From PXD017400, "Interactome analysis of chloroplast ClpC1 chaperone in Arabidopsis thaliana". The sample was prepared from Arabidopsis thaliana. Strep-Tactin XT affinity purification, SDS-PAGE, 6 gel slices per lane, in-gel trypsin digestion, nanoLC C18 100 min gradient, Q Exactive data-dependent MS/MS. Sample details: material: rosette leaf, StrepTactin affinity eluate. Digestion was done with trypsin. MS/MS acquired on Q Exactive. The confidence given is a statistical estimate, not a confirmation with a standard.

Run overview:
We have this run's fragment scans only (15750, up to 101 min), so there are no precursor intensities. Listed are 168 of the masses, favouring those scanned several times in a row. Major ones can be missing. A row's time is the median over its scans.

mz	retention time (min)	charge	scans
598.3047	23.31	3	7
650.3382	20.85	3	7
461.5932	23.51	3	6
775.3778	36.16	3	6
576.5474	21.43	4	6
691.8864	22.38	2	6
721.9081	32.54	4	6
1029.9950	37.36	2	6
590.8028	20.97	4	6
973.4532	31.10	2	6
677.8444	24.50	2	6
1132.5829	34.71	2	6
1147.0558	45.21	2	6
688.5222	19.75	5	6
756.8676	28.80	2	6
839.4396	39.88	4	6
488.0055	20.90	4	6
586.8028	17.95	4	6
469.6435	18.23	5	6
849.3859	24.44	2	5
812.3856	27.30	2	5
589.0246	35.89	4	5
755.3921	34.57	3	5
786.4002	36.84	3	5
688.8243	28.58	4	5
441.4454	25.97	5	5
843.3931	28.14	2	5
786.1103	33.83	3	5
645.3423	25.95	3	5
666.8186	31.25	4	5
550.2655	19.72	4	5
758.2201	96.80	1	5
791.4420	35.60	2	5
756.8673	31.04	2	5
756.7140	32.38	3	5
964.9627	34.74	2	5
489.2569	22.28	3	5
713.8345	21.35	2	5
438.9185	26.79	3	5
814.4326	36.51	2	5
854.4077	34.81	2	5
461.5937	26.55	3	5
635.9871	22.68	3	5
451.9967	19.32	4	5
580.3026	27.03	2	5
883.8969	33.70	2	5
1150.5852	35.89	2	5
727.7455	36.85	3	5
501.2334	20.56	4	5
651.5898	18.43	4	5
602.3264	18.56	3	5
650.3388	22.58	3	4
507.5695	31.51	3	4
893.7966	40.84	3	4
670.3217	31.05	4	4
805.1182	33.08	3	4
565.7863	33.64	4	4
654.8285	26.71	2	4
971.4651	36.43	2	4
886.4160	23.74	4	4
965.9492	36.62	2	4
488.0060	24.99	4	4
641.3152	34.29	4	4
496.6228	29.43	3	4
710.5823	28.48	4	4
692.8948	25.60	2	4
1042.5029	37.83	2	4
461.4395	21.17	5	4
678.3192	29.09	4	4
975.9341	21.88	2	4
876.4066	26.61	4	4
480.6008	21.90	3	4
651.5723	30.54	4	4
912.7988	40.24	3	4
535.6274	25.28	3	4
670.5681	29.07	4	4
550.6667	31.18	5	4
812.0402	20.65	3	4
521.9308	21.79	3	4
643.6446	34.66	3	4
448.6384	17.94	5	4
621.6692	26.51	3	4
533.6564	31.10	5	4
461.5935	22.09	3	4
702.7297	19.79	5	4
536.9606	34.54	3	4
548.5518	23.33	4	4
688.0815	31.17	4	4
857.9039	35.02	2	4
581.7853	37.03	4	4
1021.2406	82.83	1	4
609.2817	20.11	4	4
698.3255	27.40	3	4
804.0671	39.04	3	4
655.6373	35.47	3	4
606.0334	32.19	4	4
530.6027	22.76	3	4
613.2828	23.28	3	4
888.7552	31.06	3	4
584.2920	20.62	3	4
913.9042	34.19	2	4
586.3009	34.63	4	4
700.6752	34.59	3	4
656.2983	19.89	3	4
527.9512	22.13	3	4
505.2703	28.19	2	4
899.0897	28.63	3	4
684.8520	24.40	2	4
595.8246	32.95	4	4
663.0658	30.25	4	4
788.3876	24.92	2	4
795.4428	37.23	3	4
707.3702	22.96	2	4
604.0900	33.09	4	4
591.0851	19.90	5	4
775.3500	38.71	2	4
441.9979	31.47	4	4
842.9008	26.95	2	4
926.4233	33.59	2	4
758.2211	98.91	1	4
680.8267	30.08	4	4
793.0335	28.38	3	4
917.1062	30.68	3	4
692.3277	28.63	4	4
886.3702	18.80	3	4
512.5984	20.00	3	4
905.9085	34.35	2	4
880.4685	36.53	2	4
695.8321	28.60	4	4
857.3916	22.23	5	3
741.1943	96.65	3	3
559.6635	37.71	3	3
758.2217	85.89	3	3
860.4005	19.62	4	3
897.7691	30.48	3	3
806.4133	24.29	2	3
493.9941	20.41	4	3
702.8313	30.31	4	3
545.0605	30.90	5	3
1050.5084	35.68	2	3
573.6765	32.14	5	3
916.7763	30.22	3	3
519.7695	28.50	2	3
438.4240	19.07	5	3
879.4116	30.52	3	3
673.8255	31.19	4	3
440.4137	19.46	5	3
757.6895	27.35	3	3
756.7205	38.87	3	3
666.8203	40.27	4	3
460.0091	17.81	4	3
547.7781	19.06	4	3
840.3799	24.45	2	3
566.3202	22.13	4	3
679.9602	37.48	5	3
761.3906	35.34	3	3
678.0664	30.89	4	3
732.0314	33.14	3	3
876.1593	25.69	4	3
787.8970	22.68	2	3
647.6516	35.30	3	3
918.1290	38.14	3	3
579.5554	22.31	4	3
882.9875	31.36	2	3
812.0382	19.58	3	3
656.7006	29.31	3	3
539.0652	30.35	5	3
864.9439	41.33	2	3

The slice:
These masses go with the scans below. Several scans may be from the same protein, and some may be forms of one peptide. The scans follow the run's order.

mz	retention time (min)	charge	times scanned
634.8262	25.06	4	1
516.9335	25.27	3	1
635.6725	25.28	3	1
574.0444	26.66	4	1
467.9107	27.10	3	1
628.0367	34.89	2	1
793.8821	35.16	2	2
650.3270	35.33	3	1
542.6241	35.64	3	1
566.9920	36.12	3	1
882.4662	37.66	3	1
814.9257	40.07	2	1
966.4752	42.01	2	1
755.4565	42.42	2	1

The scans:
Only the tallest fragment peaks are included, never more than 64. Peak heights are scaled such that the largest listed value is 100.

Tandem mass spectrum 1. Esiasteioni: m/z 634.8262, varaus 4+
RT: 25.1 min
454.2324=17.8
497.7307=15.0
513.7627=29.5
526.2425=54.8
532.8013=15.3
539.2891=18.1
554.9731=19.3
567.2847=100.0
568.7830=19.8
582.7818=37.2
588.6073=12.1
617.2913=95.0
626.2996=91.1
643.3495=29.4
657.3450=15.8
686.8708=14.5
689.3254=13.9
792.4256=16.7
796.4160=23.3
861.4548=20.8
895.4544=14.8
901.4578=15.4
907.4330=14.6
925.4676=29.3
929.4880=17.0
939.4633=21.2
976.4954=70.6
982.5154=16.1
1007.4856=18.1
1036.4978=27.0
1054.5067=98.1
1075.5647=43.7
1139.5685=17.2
Peak labels: b9^2 (497.7307) | b10^2 (526.2425) | b4 (567.2847) | b11^2 (582.7818) | b12-H2O^2 (617.2913) | b12^2 (626.2996) | y11^2 (643.3495) | y19^3 (657.3450) | y12^2 (686.8708) | y7 (861.4548) | y17^2 (901.4578) | b8 (907.4330) | y8 (976.4954) | y9 (1075.5647)
Possible sequences:
1) SRWHPAGDSGISPIVDSEKEQIK (probable, 90%)
Source protein: Exportin-2 (CAS, Q9ZPY7)

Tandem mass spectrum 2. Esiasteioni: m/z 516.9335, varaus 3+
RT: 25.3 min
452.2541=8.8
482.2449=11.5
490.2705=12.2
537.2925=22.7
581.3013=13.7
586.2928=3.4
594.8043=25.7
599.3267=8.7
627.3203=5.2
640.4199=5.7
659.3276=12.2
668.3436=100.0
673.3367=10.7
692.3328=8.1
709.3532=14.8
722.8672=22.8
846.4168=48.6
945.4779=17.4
Peak labels: y4 (452.2541) | internal-VFDK (490.2705) | y9^2 (537.2925) | y5 (581.3013) | b5-H2O (586.2928) | y10^2 (594.8043) | y11-H2O^2 (659.3276) | y11^2 (668.3436) | b11^2 (673.3367) | y6-NH3 (692.3328) | y6 (709.3532) | y7 (846.4168) | y8 (945.4779)
Possible sequences:
1) NVFDKVHQETFGK (secure, 99%)
Source protein: Spliceosome-associated protein 130 A (SAP130A, P0DKL4)

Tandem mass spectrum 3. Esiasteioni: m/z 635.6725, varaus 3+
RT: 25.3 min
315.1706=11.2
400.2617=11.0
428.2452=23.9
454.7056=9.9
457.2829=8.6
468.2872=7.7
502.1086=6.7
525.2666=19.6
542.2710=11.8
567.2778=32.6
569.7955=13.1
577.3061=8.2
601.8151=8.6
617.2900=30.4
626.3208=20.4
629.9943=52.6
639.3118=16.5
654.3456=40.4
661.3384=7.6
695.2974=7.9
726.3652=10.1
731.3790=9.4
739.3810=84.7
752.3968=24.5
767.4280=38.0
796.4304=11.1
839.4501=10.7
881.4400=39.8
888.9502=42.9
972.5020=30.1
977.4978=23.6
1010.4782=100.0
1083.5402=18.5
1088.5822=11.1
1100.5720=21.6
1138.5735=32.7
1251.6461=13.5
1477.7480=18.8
Peak labels: b3 (315.1706) | b4 (428.2452) | y4 (525.2666) | y9^2 (569.7955) | b10^2 (577.3061) | y10^2 (626.3208) | parent-NH3^3 (629.9943) | y5 (639.3118) | b6 (654.3456) | internal-PELKEE (726.3652) | y12^2 (739.3810) | y6 (752.3968) | b7 (767.4280) | y7 (881.4400) | y15^2 (888.9502) | y8 (1010.4782) | y9 (1138.5735) | y10 (1251.6461) | y12 (1477.7480)
Possible sequences:
1) KGEIPELKEELNSQYK (secure, 99%)
Source protein: Beta-adaptin-like protein B (BETAB-AD, Q9SUS3) (or a close relative)

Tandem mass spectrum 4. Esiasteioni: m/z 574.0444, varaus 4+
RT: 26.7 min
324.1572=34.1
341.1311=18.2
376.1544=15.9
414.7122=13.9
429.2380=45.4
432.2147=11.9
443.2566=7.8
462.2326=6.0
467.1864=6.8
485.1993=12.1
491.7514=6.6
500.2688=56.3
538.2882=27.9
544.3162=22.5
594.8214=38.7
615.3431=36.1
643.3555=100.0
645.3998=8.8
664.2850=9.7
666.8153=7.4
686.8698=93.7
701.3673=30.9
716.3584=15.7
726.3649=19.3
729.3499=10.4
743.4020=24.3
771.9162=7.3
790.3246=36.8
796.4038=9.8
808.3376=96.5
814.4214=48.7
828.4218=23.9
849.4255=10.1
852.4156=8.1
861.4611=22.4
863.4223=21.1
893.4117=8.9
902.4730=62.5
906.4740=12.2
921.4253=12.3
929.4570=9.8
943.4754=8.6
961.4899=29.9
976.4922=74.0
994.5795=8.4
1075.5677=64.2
Against scan 1, this peptide measures about 243.13 Da lighter. The peaks in common include that scan's y7, y8, y9, y11^2 and y12^2.
Peak labels: b7^2 (376.1544) | y11^3 (429.2380) | internal-PAGDSG (485.1993) | y4-NH3 (500.2688) | y9^2 (538.2882) | y10^2 (594.8214) | y11^2 (643.3555) | y5 (645.3998) | b6 (664.2850) | y12^2 (686.8698) | b20^3 (716.3584) | y13^2 (743.4020) | y14^2 (771.9162) | b8-H2O (790.3246) | b8 (808.3376) | y7 (861.4611) | b9 (921.4253) | y8 (976.4922) | y9 (1075.5677)
Possible sequences:
1) WHPAGDSGISPIVDSEKEQIK (secure, 99%)
Source protein: Exportin-2 (CAS, Q9ZPY7)

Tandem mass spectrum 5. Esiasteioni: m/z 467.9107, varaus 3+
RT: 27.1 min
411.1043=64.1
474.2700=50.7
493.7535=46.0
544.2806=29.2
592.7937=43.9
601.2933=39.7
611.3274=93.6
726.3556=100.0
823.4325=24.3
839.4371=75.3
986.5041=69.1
Peak labels: y4 (474.2700) | y8^2 (493.7535) | y9^2 (544.2806) | y10-NH3^2 (592.7937) | y10^2 (601.2933) | y5 (611.3274) | y6 (726.3556) | y7 (839.4371) | y8 (986.5041)
Possible sequences:
1) SINTFIDHGIER (secure, 99%)
Source protein: Disease resistance protein RPP5 (RPP5, F4JNB7)

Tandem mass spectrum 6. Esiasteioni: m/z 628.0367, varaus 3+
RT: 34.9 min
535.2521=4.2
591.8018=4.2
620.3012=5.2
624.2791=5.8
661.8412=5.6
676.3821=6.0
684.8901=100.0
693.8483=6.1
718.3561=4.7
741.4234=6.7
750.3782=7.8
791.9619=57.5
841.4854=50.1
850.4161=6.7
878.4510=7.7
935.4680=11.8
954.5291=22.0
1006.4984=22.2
Peak labels: y12-NH3^2 (676.3821) | y12^2 (684.8901) | y13^2 (741.4234) | y14^2 (791.9619) | y15^2 (841.4854)
Possible sequences:
1) SLVTLPSTIGNLQNLRR (probable, 90%)
Source protein: Disease resistance protein RPP5 (RPP5, F4JNB7)

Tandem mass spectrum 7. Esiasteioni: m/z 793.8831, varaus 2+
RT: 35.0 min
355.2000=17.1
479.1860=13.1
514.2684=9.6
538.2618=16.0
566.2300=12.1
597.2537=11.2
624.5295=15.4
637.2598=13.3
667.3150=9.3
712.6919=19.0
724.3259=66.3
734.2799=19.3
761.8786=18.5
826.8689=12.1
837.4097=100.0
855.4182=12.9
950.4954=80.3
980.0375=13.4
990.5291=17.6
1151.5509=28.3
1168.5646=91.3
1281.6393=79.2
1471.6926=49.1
Peak labels: b4-CH4SO (355.2000) | y4 (538.2618) | internal-SM[Oxidation]IW[Dioxidation] (566.2300) | b5 (637.2598) | y6 (724.3259) | parent-CH4SO^2 (761.8786) | y7 (837.4097) | y8 (950.4954) | y9 (1168.5646) | y10 (1281.6393)
Possible sequences:
1) ASM[Oxidation]IW[Dioxidation]IIGEYAER (probable, 90%)
Source protein: Beta-adaptin-like protein B (BETAB-AD, Q9SUS3) (or a close relative)

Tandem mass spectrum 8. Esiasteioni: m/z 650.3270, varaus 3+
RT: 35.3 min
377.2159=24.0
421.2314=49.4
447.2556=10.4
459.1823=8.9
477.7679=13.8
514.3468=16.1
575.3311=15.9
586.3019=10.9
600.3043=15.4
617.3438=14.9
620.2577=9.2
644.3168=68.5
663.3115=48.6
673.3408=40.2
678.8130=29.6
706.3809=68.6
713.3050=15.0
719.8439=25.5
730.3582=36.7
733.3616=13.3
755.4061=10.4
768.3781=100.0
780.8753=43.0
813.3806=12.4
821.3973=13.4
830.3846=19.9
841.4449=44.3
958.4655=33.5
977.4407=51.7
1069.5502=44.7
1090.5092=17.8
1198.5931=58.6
Peak labels: y7^2 (421.2314) | y8^2 (477.7679) | y5 (575.3311) | b5-H2O (586.3019) | parent-H2O^3 (644.3168) | y11^2 (673.3408) | b11-H2O^2 (678.8130) | y12^2 (730.3582) | b6-H2O (733.3616) | y13^2 (780.8753) | y7 (841.4449) | b8-H2O (977.4407) | y9 (1069.5502) | b9-H2O (1090.5092) | y10 (1198.5931)
Possible sequences:
1) QFLTNFEDIHEVVTEK (secure, 99%)
Source protein: Disease resistance protein RPP5 (RPP5, F4JNB7)

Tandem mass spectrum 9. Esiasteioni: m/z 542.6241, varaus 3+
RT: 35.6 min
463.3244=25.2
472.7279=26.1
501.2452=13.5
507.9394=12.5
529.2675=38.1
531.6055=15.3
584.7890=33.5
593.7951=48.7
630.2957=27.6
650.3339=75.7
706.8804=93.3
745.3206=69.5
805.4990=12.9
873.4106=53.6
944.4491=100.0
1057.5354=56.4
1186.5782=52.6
Peak labels: y7^2 (472.7279) | y3 (501.2452) | y8^2 (529.2675) | y9-H2O^2 (584.7890) | y9^2 (593.7951) | y4 (630.2957) | y10^2 (650.3339) | y11^2 (706.8804) | y5 (745.3206) | y6 (873.4106) | y7 (944.4491) | y8 (1057.5354) | y9 (1186.5782)
Possible sequences:
1) NVLLELAKDEYYR (secure, 99%)
Source protein: phosphoglucomutase (alpha-D-glucose-1,6-bisphosphate-dependent) (AT9943_LOCUS2029, A0A7G2DSK9)

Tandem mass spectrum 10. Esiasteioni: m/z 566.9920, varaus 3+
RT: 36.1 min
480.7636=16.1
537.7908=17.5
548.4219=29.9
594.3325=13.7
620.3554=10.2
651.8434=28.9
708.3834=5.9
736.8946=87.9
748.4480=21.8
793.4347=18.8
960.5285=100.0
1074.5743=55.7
Peak labels: y8^2 (480.7636) | y9^2 (537.7908) | y10^2 (594.3325) | y5 (620.3554) | y11^2 (651.8434) | y12^2 (708.3834) | y13^2 (736.8946) | y6 (748.4480) | y14^2 (793.4347) | y8 (960.5285) | y9 (1074.5743)
Possible sequences:
1) IIGIDINPDKFQLGR (secure, 99%)
Source protein: Alcohol dehydrogenase-like 4 (At1g64710, Q8VZ49)

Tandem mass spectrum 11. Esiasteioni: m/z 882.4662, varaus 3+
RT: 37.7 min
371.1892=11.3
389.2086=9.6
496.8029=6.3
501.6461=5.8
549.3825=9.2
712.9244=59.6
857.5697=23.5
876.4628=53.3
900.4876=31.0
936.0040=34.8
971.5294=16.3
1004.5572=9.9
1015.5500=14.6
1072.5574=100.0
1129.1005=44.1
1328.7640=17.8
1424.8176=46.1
Peak labels: b4-H2O (371.1892) | b4 (389.2086) | internal-PPILK (549.3825) | y12^2 (712.9244) | y7 (876.4628) | y17^2 (900.4876) | y18^2 (936.0040) | y19^2 (971.5294) | y8 (1004.5572) | y21^2 (1072.5574) | y22^2 (1129.1005) | y12 (1424.8176)
Possible sequences:
1) TSSLIDSAASSGGSPPILKPLFESQR (probable, 90%)
Source protein: Exportin-2 (CAS, Q9ZPY7)

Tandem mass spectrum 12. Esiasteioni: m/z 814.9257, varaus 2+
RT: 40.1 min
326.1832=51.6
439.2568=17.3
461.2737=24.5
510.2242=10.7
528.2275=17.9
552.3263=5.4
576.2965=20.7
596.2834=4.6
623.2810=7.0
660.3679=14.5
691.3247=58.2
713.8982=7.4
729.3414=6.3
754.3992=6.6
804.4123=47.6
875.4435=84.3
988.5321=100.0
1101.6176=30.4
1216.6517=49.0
Peak labels: b4 (528.2275) | b5-H2O (623.2810) | b6 (754.3992) | y8 (875.4435) | y9 (988.5321) | y10 (1101.6176)
Possible sequences:
1) M[Oxidation]DKHIIDGRTVEAK (uncertain, 60%)
Source protein: HnRNP-like protein (At4g26650, Q9SU99), if the peptide is right

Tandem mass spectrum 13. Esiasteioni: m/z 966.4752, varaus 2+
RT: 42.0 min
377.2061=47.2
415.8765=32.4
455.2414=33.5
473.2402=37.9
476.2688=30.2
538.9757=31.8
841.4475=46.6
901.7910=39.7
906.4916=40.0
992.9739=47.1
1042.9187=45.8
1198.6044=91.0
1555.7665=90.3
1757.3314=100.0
Peak labels: y3 (377.2061) | b4-H2O (455.2414) | b4 (473.2402) | y4 (476.2688) | y7 (841.4475) | y10 (1198.6044) | b13 (1555.7665)
Possible sequences:
1) [Gln->pyro-Glu]-QFLTNFEDIHEVVTEK (probable, 90%)
Source protein: Disease resistance protein RPP5 (RPP5, F4JNB7)

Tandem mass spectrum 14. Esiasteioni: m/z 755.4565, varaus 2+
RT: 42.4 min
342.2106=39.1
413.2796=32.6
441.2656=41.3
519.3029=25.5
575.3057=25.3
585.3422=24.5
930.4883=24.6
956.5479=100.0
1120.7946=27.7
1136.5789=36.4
Peak labels: b4 (441.2656) | y5 (519.3029) | internal-PQVIF (585.3422) | y9 (956.5479)
Possible sequences:
1) LLDVIPQVIFPAGK (uncertain, 60%)
Source protein: Protein RST1 (RST1, Q7XZF5), if the peptide is right

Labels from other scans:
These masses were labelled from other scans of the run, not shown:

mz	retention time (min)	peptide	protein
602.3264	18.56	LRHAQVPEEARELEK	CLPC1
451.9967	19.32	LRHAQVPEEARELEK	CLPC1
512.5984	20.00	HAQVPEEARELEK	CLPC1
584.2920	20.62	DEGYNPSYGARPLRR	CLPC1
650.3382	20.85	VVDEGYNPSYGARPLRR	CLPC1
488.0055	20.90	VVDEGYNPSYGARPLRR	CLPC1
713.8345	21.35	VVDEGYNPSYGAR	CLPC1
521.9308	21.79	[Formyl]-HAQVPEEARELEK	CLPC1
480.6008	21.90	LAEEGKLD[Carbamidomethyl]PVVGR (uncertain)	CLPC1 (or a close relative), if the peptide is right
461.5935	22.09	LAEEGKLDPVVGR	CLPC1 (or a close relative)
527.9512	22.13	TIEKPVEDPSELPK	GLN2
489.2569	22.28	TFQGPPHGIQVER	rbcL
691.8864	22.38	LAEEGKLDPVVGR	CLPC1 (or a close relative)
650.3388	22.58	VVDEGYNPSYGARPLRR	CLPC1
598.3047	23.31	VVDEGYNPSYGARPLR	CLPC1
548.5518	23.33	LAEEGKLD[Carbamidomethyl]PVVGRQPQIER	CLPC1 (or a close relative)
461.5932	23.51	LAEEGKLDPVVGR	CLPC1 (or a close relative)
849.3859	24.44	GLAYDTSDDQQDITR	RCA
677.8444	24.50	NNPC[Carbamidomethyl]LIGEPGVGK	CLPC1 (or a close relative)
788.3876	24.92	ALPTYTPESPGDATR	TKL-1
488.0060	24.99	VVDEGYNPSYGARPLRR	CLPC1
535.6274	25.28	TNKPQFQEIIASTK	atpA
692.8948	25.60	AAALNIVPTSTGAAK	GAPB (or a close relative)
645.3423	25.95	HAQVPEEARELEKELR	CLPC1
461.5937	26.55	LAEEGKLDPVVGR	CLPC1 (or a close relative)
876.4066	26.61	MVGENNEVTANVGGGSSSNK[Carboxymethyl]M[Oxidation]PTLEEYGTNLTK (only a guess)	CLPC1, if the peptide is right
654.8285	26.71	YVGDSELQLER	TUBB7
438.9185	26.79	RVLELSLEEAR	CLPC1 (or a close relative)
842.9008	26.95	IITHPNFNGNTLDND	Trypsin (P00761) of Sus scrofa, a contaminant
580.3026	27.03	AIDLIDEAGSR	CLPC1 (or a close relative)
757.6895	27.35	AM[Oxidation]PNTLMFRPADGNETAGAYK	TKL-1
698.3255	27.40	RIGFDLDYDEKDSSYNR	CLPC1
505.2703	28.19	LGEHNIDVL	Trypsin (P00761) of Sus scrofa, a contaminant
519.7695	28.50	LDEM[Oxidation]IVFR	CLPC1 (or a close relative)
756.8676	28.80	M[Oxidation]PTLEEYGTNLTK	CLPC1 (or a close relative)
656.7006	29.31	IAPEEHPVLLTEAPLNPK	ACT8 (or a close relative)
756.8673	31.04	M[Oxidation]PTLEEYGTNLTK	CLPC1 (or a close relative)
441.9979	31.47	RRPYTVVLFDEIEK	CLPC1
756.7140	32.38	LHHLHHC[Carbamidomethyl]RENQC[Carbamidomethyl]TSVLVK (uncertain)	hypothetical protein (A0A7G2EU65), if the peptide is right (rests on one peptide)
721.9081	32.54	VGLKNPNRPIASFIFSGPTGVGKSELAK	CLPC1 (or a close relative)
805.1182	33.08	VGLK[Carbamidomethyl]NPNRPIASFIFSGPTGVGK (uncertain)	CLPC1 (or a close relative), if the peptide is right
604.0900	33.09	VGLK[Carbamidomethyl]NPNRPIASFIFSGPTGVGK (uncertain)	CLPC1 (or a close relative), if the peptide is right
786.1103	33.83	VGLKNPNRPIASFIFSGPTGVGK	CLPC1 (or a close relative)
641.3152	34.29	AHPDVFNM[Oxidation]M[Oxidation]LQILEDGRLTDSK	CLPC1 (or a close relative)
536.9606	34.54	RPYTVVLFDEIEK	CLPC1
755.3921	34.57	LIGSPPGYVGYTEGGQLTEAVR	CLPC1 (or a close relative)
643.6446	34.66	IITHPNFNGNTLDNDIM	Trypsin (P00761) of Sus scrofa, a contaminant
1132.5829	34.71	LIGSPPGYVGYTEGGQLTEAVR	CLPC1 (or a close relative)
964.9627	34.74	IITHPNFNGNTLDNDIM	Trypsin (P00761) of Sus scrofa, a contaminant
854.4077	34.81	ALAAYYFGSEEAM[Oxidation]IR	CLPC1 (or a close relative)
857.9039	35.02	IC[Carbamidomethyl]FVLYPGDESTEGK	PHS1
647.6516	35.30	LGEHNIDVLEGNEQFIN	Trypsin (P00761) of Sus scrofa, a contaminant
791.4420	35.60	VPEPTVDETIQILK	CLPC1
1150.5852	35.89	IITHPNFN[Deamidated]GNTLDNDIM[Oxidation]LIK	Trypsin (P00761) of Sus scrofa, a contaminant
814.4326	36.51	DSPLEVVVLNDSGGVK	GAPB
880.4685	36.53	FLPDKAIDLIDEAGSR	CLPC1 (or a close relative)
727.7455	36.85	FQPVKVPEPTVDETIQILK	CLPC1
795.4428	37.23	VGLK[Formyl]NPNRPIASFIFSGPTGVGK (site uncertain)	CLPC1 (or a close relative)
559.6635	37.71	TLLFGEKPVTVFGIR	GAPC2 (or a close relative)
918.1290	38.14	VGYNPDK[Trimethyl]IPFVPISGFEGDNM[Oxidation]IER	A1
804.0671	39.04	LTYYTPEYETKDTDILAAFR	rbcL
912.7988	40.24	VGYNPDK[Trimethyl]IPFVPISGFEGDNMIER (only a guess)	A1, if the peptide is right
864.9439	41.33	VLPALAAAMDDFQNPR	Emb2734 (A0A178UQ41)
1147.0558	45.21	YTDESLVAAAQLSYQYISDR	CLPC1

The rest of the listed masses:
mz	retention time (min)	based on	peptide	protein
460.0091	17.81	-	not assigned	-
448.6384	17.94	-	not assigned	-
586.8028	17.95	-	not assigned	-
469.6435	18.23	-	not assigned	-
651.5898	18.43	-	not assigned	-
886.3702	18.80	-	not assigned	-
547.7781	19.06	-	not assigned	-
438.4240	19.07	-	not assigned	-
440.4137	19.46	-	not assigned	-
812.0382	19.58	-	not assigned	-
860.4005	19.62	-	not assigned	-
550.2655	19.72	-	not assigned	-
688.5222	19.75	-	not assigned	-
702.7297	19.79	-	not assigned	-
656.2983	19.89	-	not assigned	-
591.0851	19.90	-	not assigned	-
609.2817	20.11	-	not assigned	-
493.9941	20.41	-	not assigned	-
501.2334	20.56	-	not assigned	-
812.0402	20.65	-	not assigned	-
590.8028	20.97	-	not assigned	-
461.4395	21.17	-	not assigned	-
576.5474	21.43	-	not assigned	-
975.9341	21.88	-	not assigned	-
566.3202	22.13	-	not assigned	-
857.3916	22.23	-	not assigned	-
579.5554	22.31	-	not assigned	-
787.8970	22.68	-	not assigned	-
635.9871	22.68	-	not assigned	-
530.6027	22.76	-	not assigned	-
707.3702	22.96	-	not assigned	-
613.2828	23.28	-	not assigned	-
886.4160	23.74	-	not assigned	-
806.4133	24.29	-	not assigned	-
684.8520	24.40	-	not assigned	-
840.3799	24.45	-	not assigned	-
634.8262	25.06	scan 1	SRWHPAGDSGISPIVDSEKEQIK	CAS
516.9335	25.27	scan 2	NVFDKVHQETFGK	SAP130A
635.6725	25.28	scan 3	KGEIPELKEELNSQYK	BETAB-AD (or a close relative)
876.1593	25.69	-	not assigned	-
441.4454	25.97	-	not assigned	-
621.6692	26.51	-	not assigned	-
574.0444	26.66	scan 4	WHPAGDSGISPIVDSEKEQIK	CAS
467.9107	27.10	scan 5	SINTFIDHGIER	RPP5
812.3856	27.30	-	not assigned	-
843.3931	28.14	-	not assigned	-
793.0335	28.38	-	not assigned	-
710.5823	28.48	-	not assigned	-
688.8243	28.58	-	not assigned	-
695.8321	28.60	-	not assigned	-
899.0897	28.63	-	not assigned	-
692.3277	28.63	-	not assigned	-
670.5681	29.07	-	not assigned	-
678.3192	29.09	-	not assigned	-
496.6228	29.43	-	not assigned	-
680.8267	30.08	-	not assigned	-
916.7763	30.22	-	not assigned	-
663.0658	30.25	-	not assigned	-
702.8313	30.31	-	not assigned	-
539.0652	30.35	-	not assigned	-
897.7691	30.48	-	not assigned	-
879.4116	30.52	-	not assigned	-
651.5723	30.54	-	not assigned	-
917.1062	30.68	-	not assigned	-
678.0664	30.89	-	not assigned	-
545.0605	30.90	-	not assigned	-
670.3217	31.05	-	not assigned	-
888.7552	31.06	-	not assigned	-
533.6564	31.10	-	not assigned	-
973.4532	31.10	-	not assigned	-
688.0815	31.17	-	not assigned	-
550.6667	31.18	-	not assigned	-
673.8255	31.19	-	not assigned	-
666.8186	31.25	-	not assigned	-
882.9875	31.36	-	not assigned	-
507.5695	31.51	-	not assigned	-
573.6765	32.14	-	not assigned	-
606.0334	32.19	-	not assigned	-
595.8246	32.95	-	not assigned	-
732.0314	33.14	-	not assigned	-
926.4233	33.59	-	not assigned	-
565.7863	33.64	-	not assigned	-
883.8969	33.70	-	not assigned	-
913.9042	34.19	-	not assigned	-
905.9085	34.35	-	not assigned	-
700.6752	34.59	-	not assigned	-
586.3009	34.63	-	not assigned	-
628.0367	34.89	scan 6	SLVTLPSTIGNLQNLRR	RPP5
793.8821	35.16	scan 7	ASM[Oxidation]IW[Dioxidation]IIGEYAER	BETAB-AD (or a close relative)
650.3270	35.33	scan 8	QFLTNFEDIHEVVTEK	RPP5
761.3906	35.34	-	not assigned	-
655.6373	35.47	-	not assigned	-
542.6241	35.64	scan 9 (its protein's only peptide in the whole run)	NVLLELAKDEYYR	phosphoglucomutase (alpha-D-glucose-1,6-bisphosphate-dependent) (A0A7G2DSK9) (rests on one peptide)
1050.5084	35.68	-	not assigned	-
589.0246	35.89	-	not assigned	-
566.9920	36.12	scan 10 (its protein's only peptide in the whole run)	IIGIDINPDKFQLGR	At1g64710 (rests on one peptide)
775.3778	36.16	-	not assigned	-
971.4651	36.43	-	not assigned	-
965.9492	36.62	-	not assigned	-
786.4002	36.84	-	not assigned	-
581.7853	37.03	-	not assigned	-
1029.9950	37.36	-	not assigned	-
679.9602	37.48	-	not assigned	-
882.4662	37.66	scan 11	TSSLIDSAASSGGSPPILKPLFESQR	CAS
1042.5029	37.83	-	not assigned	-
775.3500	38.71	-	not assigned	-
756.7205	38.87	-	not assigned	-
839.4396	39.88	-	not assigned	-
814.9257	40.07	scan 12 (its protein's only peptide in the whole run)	M[Oxidation]DKHIIDGRTVEAK (uncertain)	HnRNP-like protein (Q9SU99), if the peptide is right (rests on one peptide)
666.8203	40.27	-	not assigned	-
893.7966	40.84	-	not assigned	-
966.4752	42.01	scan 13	[Gln->pyro-Glu]-QFLTNFEDIHEVVTEK	RPP5
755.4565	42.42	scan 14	LLDVIPQVIFPAGK (uncertain)	RST1, if the peptide is right
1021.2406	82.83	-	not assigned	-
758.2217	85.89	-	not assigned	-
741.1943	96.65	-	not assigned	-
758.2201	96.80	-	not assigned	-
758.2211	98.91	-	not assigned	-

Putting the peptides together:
- Scans 1, 4 and 11: 3 peptides of Exportin-2 (CAS, Q9ZPY7). These scans cover residues 73-95 and 197-222 of its 972 residues.
- Scans 3 and 7: 2 peptides of Beta-adaptin-like protein B (BETAB-AD, Q9SUS3). These scans cover residues 14-29 and 446-458 of its 894 residues. Each could also come from a close relative.
- Scans 5, 6, 8 and 13: 3 peptides of Disease resistance protein RPP5 (RPP5, F4JNB7). These scans cover residues 39-50, 502-517 and 1041-1057 of its 1449 residues.